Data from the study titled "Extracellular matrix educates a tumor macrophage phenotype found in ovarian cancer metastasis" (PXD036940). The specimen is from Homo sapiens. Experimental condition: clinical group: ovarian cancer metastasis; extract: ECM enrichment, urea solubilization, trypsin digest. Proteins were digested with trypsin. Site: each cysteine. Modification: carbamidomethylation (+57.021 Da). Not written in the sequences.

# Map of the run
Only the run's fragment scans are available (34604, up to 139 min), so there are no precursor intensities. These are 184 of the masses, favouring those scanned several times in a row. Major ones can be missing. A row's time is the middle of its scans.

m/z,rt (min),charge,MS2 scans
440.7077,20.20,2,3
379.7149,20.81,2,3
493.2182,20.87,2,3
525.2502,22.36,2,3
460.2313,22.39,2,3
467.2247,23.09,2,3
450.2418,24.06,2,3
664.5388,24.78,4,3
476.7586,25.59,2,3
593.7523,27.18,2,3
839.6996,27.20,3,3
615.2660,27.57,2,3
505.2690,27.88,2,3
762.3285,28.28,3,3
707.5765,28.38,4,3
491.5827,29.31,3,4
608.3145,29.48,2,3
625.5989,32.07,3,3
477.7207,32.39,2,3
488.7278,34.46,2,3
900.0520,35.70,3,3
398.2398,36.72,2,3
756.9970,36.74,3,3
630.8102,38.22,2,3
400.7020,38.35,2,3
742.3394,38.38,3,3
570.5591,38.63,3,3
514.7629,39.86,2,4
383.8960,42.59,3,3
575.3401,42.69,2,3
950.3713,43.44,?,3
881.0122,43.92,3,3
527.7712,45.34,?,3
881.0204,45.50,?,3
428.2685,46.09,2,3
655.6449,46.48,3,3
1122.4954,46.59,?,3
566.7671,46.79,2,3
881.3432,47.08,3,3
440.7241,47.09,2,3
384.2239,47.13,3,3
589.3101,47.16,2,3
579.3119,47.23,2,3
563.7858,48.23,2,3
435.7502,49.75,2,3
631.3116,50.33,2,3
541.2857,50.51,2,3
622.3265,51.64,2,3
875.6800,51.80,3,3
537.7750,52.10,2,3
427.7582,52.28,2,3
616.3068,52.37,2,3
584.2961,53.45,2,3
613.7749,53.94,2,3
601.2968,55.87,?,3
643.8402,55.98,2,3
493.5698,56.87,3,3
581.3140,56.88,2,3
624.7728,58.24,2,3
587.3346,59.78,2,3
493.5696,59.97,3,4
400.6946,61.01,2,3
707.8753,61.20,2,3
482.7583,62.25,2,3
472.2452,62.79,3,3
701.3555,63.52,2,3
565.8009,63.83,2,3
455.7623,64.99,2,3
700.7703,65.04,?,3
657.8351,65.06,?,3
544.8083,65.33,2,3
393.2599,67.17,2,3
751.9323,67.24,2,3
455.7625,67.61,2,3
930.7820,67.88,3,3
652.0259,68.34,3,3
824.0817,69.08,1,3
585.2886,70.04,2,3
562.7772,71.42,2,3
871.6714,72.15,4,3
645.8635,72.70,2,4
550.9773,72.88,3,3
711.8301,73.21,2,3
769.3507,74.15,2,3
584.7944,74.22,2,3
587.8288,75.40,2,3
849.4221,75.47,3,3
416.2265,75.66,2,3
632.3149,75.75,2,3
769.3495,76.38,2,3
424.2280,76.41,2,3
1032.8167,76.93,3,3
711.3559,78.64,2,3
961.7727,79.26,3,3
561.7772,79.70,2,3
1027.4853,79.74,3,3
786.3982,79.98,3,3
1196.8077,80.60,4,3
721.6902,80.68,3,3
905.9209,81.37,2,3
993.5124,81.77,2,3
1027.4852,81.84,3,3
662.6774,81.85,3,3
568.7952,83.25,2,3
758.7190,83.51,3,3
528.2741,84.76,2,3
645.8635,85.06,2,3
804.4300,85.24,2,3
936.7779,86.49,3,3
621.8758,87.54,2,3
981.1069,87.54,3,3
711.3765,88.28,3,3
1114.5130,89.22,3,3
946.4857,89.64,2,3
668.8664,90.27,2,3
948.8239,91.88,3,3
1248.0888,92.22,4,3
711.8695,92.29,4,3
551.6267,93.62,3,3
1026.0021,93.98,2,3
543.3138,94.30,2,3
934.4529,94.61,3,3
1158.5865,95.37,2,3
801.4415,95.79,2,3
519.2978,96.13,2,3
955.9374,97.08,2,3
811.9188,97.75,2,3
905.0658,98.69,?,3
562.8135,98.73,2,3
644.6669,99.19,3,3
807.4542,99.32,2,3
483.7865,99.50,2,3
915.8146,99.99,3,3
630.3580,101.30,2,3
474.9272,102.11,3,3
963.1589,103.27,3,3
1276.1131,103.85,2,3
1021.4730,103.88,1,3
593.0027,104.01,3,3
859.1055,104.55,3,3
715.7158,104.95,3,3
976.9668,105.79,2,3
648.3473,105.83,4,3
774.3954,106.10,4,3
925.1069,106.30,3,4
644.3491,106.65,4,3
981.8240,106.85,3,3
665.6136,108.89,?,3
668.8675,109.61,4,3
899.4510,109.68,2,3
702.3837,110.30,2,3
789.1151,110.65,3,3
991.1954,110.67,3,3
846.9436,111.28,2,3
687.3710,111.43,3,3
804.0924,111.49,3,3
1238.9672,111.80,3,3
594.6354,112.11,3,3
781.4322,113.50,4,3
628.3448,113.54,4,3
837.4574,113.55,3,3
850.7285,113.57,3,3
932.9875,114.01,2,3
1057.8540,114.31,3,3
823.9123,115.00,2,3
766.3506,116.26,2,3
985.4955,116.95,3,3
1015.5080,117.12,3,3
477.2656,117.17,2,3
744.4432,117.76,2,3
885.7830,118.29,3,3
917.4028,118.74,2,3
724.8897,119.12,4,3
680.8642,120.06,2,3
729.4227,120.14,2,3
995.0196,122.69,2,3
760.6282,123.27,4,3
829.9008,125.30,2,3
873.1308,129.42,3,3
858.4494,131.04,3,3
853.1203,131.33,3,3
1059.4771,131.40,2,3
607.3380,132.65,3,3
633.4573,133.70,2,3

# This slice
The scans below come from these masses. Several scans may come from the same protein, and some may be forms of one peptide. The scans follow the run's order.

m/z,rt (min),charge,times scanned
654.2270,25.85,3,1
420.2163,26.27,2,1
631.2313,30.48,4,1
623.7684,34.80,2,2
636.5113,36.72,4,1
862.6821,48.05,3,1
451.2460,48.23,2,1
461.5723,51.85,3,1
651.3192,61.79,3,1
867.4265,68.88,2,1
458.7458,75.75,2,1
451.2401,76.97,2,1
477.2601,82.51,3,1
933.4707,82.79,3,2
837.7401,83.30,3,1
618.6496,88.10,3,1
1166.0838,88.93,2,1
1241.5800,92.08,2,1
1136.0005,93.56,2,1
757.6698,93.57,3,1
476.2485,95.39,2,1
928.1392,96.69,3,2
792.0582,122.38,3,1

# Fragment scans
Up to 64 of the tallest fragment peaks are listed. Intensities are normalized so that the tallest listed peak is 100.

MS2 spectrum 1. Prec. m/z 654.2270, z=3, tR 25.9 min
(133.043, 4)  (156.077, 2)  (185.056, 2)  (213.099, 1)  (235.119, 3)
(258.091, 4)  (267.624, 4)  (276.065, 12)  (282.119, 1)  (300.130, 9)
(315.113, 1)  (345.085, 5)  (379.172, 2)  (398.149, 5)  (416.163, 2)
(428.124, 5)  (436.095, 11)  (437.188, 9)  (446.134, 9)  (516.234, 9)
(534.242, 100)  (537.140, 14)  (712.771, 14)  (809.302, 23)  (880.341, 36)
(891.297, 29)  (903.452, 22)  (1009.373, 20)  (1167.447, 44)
Ion assignments: 156.077 y1, 213.099 y2, 300.130 y3, 437.188 y4, 534.242 y5, 267.624 y5^2, 809.302 y7, 880.341 y8, 1009.373 y9, 1167.447 y11, 712.771 y13^2, 276.065 b2, 436.095 b3, 537.140 b4, 282.119 y3-H2O, 516.234 y5-H2O, 133.043 a1, 235.119 PH internal, 258.091 PC internal, 315.113 PCG internal, 379.172 PHSG internal, 416.163 TPCG internal
Interpretation: CDCTPCGTEACDPHSGH
Est. probability: 99%
From: Laminin subunit alpha-5 (LAMA5, O15230)

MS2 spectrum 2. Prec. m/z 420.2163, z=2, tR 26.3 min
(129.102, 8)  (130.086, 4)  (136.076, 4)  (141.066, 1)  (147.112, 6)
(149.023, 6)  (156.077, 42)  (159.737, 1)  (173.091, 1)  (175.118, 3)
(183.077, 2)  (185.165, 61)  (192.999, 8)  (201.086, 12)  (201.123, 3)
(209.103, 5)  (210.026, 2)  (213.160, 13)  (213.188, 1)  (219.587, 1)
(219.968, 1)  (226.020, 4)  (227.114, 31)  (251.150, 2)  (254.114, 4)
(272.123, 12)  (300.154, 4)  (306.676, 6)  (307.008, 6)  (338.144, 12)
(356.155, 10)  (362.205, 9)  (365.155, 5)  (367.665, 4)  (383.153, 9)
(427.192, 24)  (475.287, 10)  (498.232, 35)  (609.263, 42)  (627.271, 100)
Ion assignments: 156.077 y1, 227.114 y2, 356.155 y3, 427.192 y4, 498.232 y5, 627.271 y6, 213.160 b2, 209.103 y2-H2O, 338.144 y3-H2O, 609.263 y6-H2O, 185.165 a2, 173.091 EA-CO internal, 183.077 EA-H2O internal, 201.086 EA internal, 254.114 EAA-H2O internal, 272.123 EAA internal, 300.154 VEA internal
Interpretation: LVEAAEAH
Est. probability: 99%
From: Laminin subunit alpha-5 (LAMA5, O15230)

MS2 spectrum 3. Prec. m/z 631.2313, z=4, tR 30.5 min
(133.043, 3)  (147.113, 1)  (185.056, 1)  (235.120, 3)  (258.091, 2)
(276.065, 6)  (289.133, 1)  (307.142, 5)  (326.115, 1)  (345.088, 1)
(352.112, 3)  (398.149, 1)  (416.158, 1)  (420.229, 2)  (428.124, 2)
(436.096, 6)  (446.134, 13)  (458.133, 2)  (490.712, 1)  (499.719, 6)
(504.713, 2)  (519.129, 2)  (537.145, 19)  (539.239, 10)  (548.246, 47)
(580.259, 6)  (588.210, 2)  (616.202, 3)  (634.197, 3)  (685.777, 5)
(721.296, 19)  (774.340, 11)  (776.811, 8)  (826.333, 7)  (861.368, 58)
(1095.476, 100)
Against scan 1, this peptide measures about 561.24 Da heavier. Shared peaks include that scan's b2, b3 and b4. Moved by the same mass, divided by the ion's charge: that scan's y2 to 774.340 (y6 here), y3 to 861.368 (y7 here), y5 to 1095.476 (y9 here), y5^2 to 548.246 (y9^2 here).
Ion assignments: 147.113 y1, 307.142 y2, 420.229 y3, 580.259 y4, 774.340 y6, 861.368 y7, 499.719 y8^2, 1095.476 y9, 548.246 y9^2, 685.777 y11^2, 721.296 y12^2, 276.065 b2, 436.096 b3, 537.145 b4, 634.197 b5, 289.133 y2-H2O, 490.712 y8-H2O^2, 539.239 y9-H2O^2, 776.811 y13-H2O^2, 519.129 b4-H2O, 133.043 a1, 235.120 PH internal, 258.091 PC internal, 416.158 TPCG internal
Interpretation: CDCTPCGTEACDPHSGHCLCK
Est. probability: 99%
From: Laminin subunit alpha-5 (LAMA5, O15230)

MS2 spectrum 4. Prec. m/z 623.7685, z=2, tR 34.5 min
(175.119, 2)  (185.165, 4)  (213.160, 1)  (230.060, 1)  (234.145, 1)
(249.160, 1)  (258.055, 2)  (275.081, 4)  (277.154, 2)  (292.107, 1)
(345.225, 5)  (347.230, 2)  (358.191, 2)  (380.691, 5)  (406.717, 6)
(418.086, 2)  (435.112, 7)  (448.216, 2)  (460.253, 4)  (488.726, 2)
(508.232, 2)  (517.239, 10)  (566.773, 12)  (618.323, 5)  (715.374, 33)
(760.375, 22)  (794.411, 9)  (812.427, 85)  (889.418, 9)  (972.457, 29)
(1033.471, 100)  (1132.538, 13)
Ion assignments: 175.119 y1, 448.216 y4, 618.323 y6, 715.374 y7, 358.191 y7^2, 812.427 y8, 406.717 y8^2, 972.457 y9, 275.081 b2, 435.112 b3, 794.411 y8-H2O, 258.055 b2-NH3, 418.086 b3-NH3
Interpretation: CNCPPGLSGER
Est. probability: 99%
From: Laminin subunit alpha-5 (LAMA5, O15230)

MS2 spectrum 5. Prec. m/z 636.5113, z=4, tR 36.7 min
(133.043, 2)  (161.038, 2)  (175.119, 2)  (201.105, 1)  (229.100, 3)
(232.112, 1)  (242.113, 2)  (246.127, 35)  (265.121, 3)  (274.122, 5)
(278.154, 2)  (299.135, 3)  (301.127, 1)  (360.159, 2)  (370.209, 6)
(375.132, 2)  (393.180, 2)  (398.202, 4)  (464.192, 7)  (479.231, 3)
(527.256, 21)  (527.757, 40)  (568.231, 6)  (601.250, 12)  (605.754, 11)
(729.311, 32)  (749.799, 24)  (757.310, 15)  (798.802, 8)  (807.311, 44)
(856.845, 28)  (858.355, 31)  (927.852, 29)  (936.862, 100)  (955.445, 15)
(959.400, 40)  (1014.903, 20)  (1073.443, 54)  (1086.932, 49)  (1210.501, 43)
Ion assignments: 175.119 y1, 464.192 y3, 601.250 y4, 301.127 y4^2, 729.311 y6, 858.355 y7, 959.400 y8, 1073.443 y9, 1210.501 y10, 605.754 y10^2, 749.799 y12^2, 807.311 y13^2, 856.845 y14^2, 936.862 y15^2, 1014.903 y17^2, 1086.932 y19^2, 757.310 y20^3, 568.231 y20^4, 274.122 b2, 798.802 y13-NH3^2, 133.043 a1, 246.127 a2, 242.113 PGS internal, 299.135 PGSG internal, 375.132 CVD internal, 398.202 PGSGV internal
Interpretation: CLPGSGVCVDCQHNTEGAHCER
Est. probability: 99%
From: Laminin subunit alpha-5 (LAMA5, O15230)

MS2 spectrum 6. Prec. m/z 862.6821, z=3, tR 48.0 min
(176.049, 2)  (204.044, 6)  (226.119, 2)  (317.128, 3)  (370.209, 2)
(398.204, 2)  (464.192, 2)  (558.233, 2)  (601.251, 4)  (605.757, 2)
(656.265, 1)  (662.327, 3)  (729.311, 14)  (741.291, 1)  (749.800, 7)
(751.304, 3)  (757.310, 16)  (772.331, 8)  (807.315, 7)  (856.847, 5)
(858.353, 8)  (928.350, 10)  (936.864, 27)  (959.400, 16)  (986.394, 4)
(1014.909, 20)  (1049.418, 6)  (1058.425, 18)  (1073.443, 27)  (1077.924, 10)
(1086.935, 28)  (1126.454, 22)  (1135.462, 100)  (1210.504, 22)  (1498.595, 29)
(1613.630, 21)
Relative to scan 5, the neutral mass is about 43.01 Da heavier. Recurring here: scan 5's y10, y10^2, y12^2, y13^2, y14^2, y15^2, y17^2 and y19^2. Shifted by that mass: that scan's b2 to 317.128.
Ion assignments: 464.192 y3, 601.251 y4, 729.311 y6, 858.353 y7, 959.400 y8, 1073.443 y9, 1210.504 y10, 605.757 y10^2, 1498.595 y12, 749.800 y12^2, 1613.630 y13, 807.315 y13^2, 856.847 y14^2, 936.864 y15^2, 986.394 y16^2, 1014.909 y17^2, 1058.425 y18^2, 1086.935 y19^2, 1135.462 y20^2, 204.044 b1, 317.128 b2, 558.233 b5, 757.310 b13^2, 741.291 y12-NH3^2, 928.350 y15-NH3^2, 1049.418 y18-H2O^2, 1077.924 y19-H2O^2, 1126.454 y20-H2O^2, 176.049 a1, 398.204 PGSGV internal
Interpretation: [Carbamyl]-CLPGSGVCVDCQHNTEGAHCER
Est. probability: 90%
From: Laminin subunit alpha-5 (LAMA5, O15230)

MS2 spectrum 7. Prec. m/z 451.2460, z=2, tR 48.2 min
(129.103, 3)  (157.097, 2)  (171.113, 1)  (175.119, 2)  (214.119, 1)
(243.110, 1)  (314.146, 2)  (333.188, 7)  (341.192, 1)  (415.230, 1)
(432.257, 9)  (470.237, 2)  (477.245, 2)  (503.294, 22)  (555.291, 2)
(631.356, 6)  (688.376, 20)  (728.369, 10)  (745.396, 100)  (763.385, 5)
Ion assignments: 175.119 y1, 333.188 y3, 432.257 y4, 503.294 y5, 631.356 y6, 688.376 y7, 745.396 y8, 157.097 b1, 214.119 b2, 470.237 b5, 415.230 y4-NH3, 728.369 y8-NH3, 129.103 a1, 171.113 AV internal, 243.110 GGQ internal, 314.146 GGQA internal
Interpretation: [Carbamyl]-LGGQAVGTR
Est. probability: 85%
Lower-ranked matches: other 15%
From: Laminin subunit alpha-5 (LAMA5, O15230)

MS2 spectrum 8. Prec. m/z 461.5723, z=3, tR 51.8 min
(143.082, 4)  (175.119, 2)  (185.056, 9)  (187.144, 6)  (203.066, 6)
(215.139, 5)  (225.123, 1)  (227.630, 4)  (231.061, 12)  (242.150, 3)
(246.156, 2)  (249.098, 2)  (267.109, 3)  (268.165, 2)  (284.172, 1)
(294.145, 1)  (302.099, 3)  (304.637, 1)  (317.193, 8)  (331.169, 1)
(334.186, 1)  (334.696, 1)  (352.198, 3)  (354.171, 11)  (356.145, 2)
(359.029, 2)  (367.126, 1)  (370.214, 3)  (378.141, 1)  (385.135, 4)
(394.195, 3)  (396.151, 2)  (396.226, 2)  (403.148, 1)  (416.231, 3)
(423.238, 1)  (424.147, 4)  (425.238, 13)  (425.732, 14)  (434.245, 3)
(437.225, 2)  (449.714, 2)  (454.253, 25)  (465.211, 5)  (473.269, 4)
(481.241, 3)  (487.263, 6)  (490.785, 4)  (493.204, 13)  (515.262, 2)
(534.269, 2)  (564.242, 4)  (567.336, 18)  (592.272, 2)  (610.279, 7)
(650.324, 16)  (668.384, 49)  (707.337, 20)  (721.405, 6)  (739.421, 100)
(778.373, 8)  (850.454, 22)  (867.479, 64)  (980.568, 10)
Ion assignments: 175.119 y1, 246.156 y2, 317.193 y3, 454.253 y4, 227.630 y4^2, 567.336 y5, 284.172 y5^2, 668.384 y6, 334.696 y6^2, 739.421 y7, 370.214 y7^2, 867.479 y8, 434.245 y8^2, 980.568 y9, 490.785 y9^2, 231.061 b2, 302.099 b3, 403.148 b4, 437.225 y4-NH3, 721.405 y7-H2O, 850.454 y8-NH3, 425.238 y8-H2O^2, 425.732 y8-NH3^2, 385.135 b4-H2O, 203.066 a2, 143.082 AA internal, 187.144 TL-CO internal, 215.139 TL internal, 242.150 LQ internal, 334.186 TLH-H2O internal, 352.198 TLH internal, 423.238 ATLH internal
Interpretation: DN[Deamidated]ATLQATLHAAR
Est. probability: 98%
From: Laminin subunit alpha-5 (LAMA5, O15230)

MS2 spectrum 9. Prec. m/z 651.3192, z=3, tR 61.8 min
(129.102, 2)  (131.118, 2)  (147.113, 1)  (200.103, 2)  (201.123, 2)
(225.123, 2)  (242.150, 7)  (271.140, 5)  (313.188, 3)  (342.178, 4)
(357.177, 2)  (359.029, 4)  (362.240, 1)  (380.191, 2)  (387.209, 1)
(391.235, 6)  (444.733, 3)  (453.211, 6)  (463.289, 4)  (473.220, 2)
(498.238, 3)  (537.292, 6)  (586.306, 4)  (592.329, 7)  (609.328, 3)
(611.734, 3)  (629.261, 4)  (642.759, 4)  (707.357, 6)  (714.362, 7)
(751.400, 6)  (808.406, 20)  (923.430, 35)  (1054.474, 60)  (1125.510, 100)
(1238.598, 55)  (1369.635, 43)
Ion assignments: 147.113 y1, 362.240 y3, 463.289 y4, 592.329 y5, 707.357 y6, 808.406 y7, 923.430 y8, 1054.474 y9, 1125.510 y10, 1238.598 y11, 1369.635 y12, 242.150 b2, 313.188 b3, 714.362 b7, 129.102 y1-H2O, 453.211 y8-H2O^2, 225.123 b2-NH3, 200.103 QA internal, 271.140 QAA internal, 342.178 AAQA internal, 387.209 AMLA internal
Interpretation: IQAAQAMLAMDTDETSKK
Est. probability: 99%
From: Laminin subunit alpha-5 (LAMA5, O15230)

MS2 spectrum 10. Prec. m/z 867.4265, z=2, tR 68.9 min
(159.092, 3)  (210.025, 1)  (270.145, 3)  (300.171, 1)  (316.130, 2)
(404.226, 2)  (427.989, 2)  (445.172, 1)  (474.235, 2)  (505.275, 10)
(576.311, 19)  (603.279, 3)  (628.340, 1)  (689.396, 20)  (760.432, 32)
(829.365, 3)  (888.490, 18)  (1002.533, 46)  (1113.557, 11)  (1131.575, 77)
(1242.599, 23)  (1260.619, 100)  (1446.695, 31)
Ion assignments: 404.226 y3, 505.275 y4, 576.311 y5, 689.396 y6, 760.432 y7, 888.490 y8, 1002.533 y9, 1131.575 y10, 1260.619 y11, 1446.695 y12, 474.235 b4, 603.279 b5, 1113.557 y10-H2O, 1242.599 y11-H2O, 270.145 b3-H2O, 300.171 LW internal, 316.130 WE internal, 445.172 WEE internal, 159.092 imm. W
Interpretation: SSLWEENQALATQTR
Est. probability: 99%
From: Laminin subunit alpha-5 (LAMA5, O15230)

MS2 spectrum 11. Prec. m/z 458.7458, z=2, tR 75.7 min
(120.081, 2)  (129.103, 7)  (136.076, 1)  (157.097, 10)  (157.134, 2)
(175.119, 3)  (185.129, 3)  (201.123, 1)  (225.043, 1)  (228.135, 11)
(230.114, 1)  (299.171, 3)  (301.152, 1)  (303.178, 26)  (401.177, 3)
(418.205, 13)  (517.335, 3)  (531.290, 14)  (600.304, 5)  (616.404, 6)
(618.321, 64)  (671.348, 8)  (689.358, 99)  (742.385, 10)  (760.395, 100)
Ion assignments: 175.119 y1, 303.178 y3, 418.205 y4, 531.290 y5, 618.321 y6, 689.358 y7, 760.395 y8, 157.097 b1, 228.135 b2, 299.171 b3, 401.177 y4-NH3, 301.152 y6-NH3^2, 129.103 a1, 201.123 SL internal, 230.114 AAS internal
Interpretation: [Carbamyl]-LAASLDGAR
Est. probability: 90%
From: Laminin subunit alpha-5 (LAMA5, O15230)

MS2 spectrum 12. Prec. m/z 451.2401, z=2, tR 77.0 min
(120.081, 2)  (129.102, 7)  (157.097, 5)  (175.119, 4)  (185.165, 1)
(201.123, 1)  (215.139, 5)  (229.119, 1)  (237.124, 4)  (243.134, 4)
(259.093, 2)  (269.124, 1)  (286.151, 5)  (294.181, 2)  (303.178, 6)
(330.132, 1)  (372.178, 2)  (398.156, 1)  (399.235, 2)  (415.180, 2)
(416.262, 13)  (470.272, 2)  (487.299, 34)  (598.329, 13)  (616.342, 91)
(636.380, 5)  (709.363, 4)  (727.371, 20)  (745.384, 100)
Ion assignments: 175.119 y1, 303.178 y2, 416.262 y3, 487.299 y4, 616.342 y5, 745.384 y6, 157.097 b1, 415.180 b3, 286.151 y2-NH3, 399.235 y3-NH3, 470.272 y4-NH3, 598.329 y5-H2O, 129.102 a1, 259.093 EE internal, 330.132 EEA internal
Interpretation: [Carbamyl]-LEEALQR
Est. probability: 90%
From: Laminin subunit alpha-5 (LAMA5, O15230) (or a close relative)

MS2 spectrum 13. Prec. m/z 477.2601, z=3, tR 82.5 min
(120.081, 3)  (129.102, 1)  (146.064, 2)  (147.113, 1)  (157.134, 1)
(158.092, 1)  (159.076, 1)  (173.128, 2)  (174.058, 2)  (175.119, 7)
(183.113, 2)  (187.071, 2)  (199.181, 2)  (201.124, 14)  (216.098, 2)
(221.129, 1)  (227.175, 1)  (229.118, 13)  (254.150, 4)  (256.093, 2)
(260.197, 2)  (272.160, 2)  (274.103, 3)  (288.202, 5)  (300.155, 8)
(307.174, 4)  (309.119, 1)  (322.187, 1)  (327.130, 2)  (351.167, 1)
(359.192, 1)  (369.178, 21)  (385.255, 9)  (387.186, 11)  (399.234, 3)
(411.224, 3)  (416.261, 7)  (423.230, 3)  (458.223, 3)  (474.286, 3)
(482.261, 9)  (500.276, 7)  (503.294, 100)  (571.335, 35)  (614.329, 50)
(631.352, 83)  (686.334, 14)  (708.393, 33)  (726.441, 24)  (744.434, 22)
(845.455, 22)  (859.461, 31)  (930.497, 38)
Ion assignments: 175.119 y1, 288.202 y2, 416.261 y3, 503.294 y4, 631.352 y5, 744.434 y6, 859.461 y7, 930.497 y8, 229.118 b2, 300.155 b3, 387.186 b4, 500.276 b5, 686.334 b7, 158.092 y1-NH3, 399.234 y3-NH3, 614.329 y5-NH3, 307.174 y5-H2O^2, 369.178 b4-H2O, 482.261 b5-H2O, 201.124 a2, 272.160 a3, 359.192 a4, 159.076 AS internal, 187.071 N[Deamidated]A internal, 216.098 QS internal, 256.093 N[Deamidated]AS-H2O internal, 274.103 N[Deamidated]AS internal
Interpretation: LN[Deamidated]ASIADLQSQLR
Est. probability: 98%
From: Laminin subunit alpha-5 (LAMA5, O15230)

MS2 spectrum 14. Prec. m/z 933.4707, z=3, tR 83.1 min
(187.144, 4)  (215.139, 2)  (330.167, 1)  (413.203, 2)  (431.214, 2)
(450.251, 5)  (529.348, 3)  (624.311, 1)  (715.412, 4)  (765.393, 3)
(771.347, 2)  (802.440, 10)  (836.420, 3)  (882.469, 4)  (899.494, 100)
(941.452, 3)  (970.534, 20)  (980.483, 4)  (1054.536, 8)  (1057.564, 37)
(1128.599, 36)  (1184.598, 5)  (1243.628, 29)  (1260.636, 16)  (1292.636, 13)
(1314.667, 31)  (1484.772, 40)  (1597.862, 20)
Ion assignments: 529.348 y4, 715.412 y6, 802.440 y7, 899.494 y8, 450.251 y8^2, 970.534 y9, 1057.564 y10, 1128.599 y11, 1243.628 y12, 1314.667 y13, 1484.772 y15, 1597.862 y16, 1054.536 y21^2, 1184.598 y23^2, 1292.636 y25^2, 215.139 b2, 431.214 b4, 882.469 y8-NH3, 1260.636 y25-CH4SO^2, 413.203 b4-H2O, 941.452 b19-H2O^2, 187.144 a2, 330.167 LSE internal
Interpretation: TLSELM[Oxidation]SQTGHLGLAN[Deamidated]ASAPSGEQLLR
Est. probability: 98%
From: Laminin subunit alpha-5 (LAMA5, O15230)

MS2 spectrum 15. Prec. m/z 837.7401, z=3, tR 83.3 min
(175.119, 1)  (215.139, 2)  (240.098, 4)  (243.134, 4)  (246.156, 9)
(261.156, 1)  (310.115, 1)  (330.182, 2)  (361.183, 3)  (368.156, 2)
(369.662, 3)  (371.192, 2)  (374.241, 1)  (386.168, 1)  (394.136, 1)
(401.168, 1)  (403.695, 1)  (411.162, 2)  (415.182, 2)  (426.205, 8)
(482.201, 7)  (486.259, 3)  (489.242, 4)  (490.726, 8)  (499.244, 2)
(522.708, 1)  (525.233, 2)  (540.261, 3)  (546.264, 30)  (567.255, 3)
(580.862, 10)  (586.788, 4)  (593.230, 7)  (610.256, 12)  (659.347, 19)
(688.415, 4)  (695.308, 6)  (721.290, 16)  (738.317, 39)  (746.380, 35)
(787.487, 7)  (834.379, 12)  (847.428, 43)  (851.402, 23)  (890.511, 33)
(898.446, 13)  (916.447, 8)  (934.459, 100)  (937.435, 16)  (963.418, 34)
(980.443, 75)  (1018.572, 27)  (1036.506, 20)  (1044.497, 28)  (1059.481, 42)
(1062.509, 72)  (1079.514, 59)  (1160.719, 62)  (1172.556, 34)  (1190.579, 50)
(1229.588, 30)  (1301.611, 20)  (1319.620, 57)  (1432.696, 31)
Ion assignments: 175.119 y1, 246.156 y2, 361.183 y3, 489.242 y4, 546.264 y5, 659.347 y6, 746.380 y7, 847.428 y8, 934.459 y9, 1062.509 y10, 1190.579 y11, 1319.620 y12, 1432.696 y13, 310.115 b2, 411.162 b3, 482.201 b4, 610.256 b5, 738.317 b6, 369.662 b6^2, 851.402 b7, 426.205 b7^2, 980.443 b8, 490.726 b8^2, 1079.514 b9, 540.261 b9^2, 916.447 y9-H2O, 1172.556 y11-H2O, 586.788 y11-H2O^2, 1301.611 y12-H2O, 593.230 b5-NH3, 721.290 b6-NH3, 834.379 b7-NH3, 963.418 b8-NH3, 215.139 LE-CO internal, 243.134 LE internal, 368.156 EQQ-H2O internal, 371.192 QLE internal, 386.168 EQQ internal
Interpretation: [Carbamyl]-HETAQQLEVLEQQSTSLGQDAR
Est. probability: 85%
Lower-ranked matches: other 15%
From: Laminin subunit alpha-5 (LAMA5, O15230)

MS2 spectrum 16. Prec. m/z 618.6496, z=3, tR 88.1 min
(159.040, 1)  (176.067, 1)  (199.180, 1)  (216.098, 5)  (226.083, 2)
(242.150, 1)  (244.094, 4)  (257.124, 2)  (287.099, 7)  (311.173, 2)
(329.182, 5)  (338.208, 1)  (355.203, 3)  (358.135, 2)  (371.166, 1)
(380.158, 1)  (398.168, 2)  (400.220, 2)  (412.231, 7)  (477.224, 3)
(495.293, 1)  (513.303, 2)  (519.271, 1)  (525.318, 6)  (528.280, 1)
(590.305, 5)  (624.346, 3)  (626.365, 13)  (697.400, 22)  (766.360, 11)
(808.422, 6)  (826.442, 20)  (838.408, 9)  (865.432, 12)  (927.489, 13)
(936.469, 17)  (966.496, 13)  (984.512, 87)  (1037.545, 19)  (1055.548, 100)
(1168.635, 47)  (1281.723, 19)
Ion assignments: 412.231 y4, 525.318 y5, 626.365 y6, 697.400 y7, 826.442 y8, 927.489 y9, 984.512 y10, 1055.548 y11, 528.280 y11^2, 1168.635 y12, 1281.723 y13, 159.040 b1, 287.099 b2, 358.135 b3, 966.496 y10-H2O, 1037.545 y11-H2O, 519.271 y11-H2O^2, 216.098 SQ internal, 242.150 QL internal, 311.173 SQL-H2O internal, 329.182 SQL internal, 400.220 ASQL internal
Interpretation: [Carbamyl]-DQASQLLAGTEATLGHAK
Est. probability: 85%
Lower-ranked matches: other 15%
From: Laminin subunit alpha-5 (LAMA5, O15230)

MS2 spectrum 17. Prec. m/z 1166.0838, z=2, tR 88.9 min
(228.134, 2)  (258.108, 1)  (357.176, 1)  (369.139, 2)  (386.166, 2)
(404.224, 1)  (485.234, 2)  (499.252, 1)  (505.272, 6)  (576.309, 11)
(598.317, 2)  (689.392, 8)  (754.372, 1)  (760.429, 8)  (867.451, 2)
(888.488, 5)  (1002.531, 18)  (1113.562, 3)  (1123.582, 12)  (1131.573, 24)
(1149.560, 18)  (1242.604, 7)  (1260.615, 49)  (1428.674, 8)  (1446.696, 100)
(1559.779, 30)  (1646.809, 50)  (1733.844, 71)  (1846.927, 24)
Compared with scan 10, this peptide measures about 597.31 Da heavier. Shared peaks include scan 10's y5, y6, y7, y8, y9, y10, y11 and y12.
Ion assignments: 404.224 y3, 505.272 y4, 576.309 y5, 689.392 y6, 760.429 y7, 888.488 y8, 1002.531 y9, 1131.573 y10, 1260.615 y11, 1446.696 y12, 1559.779 y13, 1646.809 y14, 1733.844 y15, 1846.927 y16, 228.134 b2, 357.176 b3, 485.234 b4, 598.317 b5, 1113.562 y10-H2O, 1242.604 y11-H2O, 1428.674 y12-H2O, 754.372 b7-H2O, 867.451 b8-H2O, 258.108 QE internal, 386.166 QEQ internal, 499.252 QEQL internal
Interpretation: VQEQLSSLWEENQALATQTR
Est. probability: 99%
From: Laminin subunit alpha-5 (LAMA5, O15230)

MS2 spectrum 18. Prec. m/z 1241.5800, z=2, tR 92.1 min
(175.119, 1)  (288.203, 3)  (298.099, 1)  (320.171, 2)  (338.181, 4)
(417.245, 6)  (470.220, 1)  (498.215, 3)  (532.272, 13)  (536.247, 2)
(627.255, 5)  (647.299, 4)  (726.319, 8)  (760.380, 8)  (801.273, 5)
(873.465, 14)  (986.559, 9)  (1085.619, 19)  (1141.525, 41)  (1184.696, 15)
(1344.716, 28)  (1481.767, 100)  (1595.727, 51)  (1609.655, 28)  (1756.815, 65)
Ion assignments: 175.119 y1, 417.245 y3, 532.272 y4, 647.299 y5, 760.380 y6, 873.465 y7, 986.559 y8, 1085.619 y9, 1184.696 y10, 1344.716 y11, 1481.767 y12, 1756.815 y14, 1141.525 y18^2, 338.181 b3, 498.215 b4, 627.255 b5, 726.319 b6, 320.171 b3-H2O, 470.220 a4
Interpretation: SIHCEVCDHCVVLLLDDLER
Est. probability: 99%
From: Laminin subunit alpha-5 (LAMA5, O15230)

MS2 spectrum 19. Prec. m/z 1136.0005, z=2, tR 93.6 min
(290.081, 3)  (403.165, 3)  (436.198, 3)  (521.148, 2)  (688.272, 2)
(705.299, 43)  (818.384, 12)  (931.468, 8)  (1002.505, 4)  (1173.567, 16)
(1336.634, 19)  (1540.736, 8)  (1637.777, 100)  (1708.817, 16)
Ion assignments: 436.198 y3, 705.299 y6, 818.384 y7, 931.468 y8, 1002.505 y9, 1173.567 y11, 1336.634 y12, 1540.736 y14, 1637.777 y15, 1708.817 y16, 290.081 b2, 403.165 b3, 688.272 y6-NH3
Interpretation: CEICAPGFYGNALLPGN[Deamidated]CTR
Est. probability: 95%
From: Laminin subunit alpha-5 (LAMA5, O15230)

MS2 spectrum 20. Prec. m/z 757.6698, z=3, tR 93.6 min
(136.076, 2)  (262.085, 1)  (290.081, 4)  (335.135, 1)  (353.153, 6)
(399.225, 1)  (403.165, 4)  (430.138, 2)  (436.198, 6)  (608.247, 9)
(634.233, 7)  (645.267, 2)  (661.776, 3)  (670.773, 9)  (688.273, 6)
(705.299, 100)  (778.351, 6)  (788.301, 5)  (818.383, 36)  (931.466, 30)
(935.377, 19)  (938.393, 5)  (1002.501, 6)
The same neutral mass as scan 19, at another charge and at about the same time. Recurring here: scan 19's b2, b3, y3, y6, y7, y8 and y9.
Ion assignments: 436.198 y3, 608.247 y5, 705.299 y6, 353.153 y6^2, 818.383 y7, 931.466 y8, 1002.501 y9, 290.081 b2, 403.165 b3, 634.233 b5, 788.301 b7, 935.377 b8, 688.273 y6-NH3, 262.085 a2, 335.135 YGN internal, 430.138 PGN[Deamidated]C internal, 136.076 imm. Y
Interpretation: CEICAPGFYGNALLPGN[Deamidated]CTR
Est. probability: 98%
From: Laminin subunit alpha-5 (LAMA5, O15230)

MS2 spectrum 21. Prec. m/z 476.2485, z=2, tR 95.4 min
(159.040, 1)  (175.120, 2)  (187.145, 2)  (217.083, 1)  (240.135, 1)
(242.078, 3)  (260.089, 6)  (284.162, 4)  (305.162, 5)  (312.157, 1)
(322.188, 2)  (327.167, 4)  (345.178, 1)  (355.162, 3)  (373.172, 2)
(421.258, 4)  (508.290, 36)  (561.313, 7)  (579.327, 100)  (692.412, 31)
Ion assignments: 175.120 y1, 322.188 y2, 421.258 y3, 508.290 y4, 579.327 y5, 692.412 y6, 159.040 b1, 260.089 b2, 373.172 b3, 305.162 y2-NH3, 561.313 y5-H2O, 242.078 b2-H2O, 355.162 b3-H2O, 345.178 a3
Interpretation: [Carbamyl]-DTLASVFR
Est. probability: 85%
Lower-ranked matches: other 15%
From: Laminin subunit alpha-5 (LAMA5, O15230)

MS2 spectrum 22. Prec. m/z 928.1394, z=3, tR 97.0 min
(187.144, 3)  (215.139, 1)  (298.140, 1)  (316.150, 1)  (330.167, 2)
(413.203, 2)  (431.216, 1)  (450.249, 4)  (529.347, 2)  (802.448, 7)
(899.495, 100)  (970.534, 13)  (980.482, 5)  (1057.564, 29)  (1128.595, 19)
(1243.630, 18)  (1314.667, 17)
Against scan 14, this peptide measures about 15.99 Da lighter. Shared peaks include scan 14's y7, y8, y8^2, y9, y10, y11, y12 and y13.
Ion assignments: 529.347 y4, 802.448 y7, 899.495 y8, 450.249 y8^2, 970.534 y9, 1057.564 y10, 1128.595 y11, 1243.630 y12, 1314.667 y13, 215.139 b2, 431.216 b4, 413.203 b4-H2O, 187.144 a2, 330.167 LSE internal
Interpretation: TLSELMSQTGHLGLAN[Deamidated]ASAPSGEQLLR
Est. probability: 90%
From: Laminin subunit alpha-5 (LAMA5, O15230)

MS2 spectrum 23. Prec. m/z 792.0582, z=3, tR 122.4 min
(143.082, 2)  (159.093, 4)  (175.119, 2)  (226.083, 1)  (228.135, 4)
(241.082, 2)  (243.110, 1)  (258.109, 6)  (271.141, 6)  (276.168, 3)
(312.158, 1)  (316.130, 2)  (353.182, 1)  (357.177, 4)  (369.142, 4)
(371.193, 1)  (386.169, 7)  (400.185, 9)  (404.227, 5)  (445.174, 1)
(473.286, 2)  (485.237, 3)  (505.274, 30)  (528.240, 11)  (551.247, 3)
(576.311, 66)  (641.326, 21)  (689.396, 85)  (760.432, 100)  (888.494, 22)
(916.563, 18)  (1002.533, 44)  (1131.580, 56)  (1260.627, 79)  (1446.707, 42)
Against scan 17, the neutral mass is about 43.00 Da heavier. The peaks in common include scan 17's y5, y6, y7, y8, y9, y10, y11 and y12. Moved by the same mass: scan 17's b2 to 271.141, b3 to 400.185, b4 to 528.240, b5 to 641.326.
Ion assignments: 175.119 y1, 276.168 y2, 404.227 y3, 505.274 y4, 576.311 y5, 689.396 y6, 760.432 y7, 888.494 y8, 1002.533 y9, 1131.580 y10, 1260.627 y11, 1446.707 y12, 143.082 b1, 271.141 b2, 400.185 b3, 528.240 b4, 641.326 b5, 243.110 NQ internal, 258.109 QE internal, 316.130 WE internal, 353.182 EQL-H2O internal, 371.193 EQL internal, 386.169 QEQ internal, 445.174 WEE internal, 159.093 imm. W
Interpretation: [Carbamyl]-VQEQLSSLWEENQALATQTR
Est. probability: 75%
Lower-ranked matches: other 25%
From: Laminin subunit alpha-5 (LAMA5, O15230), if the peptide is right

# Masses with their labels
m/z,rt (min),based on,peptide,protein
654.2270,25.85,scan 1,CDCTPCGTEACDPHSGH,LAMA5
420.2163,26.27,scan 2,LVEAAEAH,LAMA5
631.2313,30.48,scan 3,CDCTPCGTEACDPHSGHCLCK,LAMA5
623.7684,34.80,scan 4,CNCPPGLSGER,LAMA5
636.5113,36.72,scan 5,CLPGSGVCVDCQHNTEGAHCER,LAMA5
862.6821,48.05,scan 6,[Carbamyl]-CLPGSGVCVDCQHNTEGAHCER,LAMA5
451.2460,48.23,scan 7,[Carbamyl]-LGGQAVGTR,LAMA5
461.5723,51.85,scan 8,DN[Deamidated]ATLQATLHAAR,LAMA5
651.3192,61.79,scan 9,IQAAQAMLAMDTDETSKK,LAMA5
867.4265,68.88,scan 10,SSLWEENQALATQTR,LAMA5
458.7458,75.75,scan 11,[Carbamyl]-LAASLDGAR,LAMA5
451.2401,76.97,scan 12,[Carbamyl]-LEEALQR,LAMA5 (or a close relative)
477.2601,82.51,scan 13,LN[Deamidated]ASIADLQSQLR,LAMA5
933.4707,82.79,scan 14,TLSELM[Oxidation]SQTGHLGLAN[Deamidated]ASAPSGEQLLR,LAMA5
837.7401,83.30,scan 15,[Carbamyl]-HETAQQLEVLEQQSTSLGQDAR,LAMA5
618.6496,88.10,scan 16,[Carbamyl]-DQASQLLAGTEATLGHAK,LAMA5
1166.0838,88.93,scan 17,VQEQLSSLWEENQALATQTR,LAMA5
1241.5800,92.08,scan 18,SIHCEVCDHCVVLLLDDLER,LAMA5
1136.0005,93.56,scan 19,CEICAPGFYGNALLPGN[Deamidated]CTR,LAMA5
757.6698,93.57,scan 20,CEICAPGFYGNALLPGN[Deamidated]CTR,LAMA5
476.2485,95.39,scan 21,[Carbamyl]-DTLASVFR,LAMA5
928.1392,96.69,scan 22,TLSELMSQTGHLGLAN[Deamidated]ASAPSGEQLLR,LAMA5
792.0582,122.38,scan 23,[Carbamyl]-VQEQLSSLWEENQALATQTR (uncertain),"LAMA5, if the peptide is right"

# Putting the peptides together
- Scans 1, 2, 3, 4, 5, 6, 7, 8, 9, 10, 11, 12, 13, 14, 15, 16, 17, 18, 19, 20, 21 and 22: 19 peptides of Laminin subunit alpha-5 (LAMA5, O15230). These scans cover residues 1873-1894, 2003-2043, 2131-2141, 2161-2180, 2208-2220, 2227-2248, 2250-2276, 2288-2314, 2352-2371, 2409-2415, 2422-2442, 2457-2465, 2484-2491 and 2611-2628 of its 3695 residues. 1 of the peptides could also come from a close relative. Scan 23 may belong here too.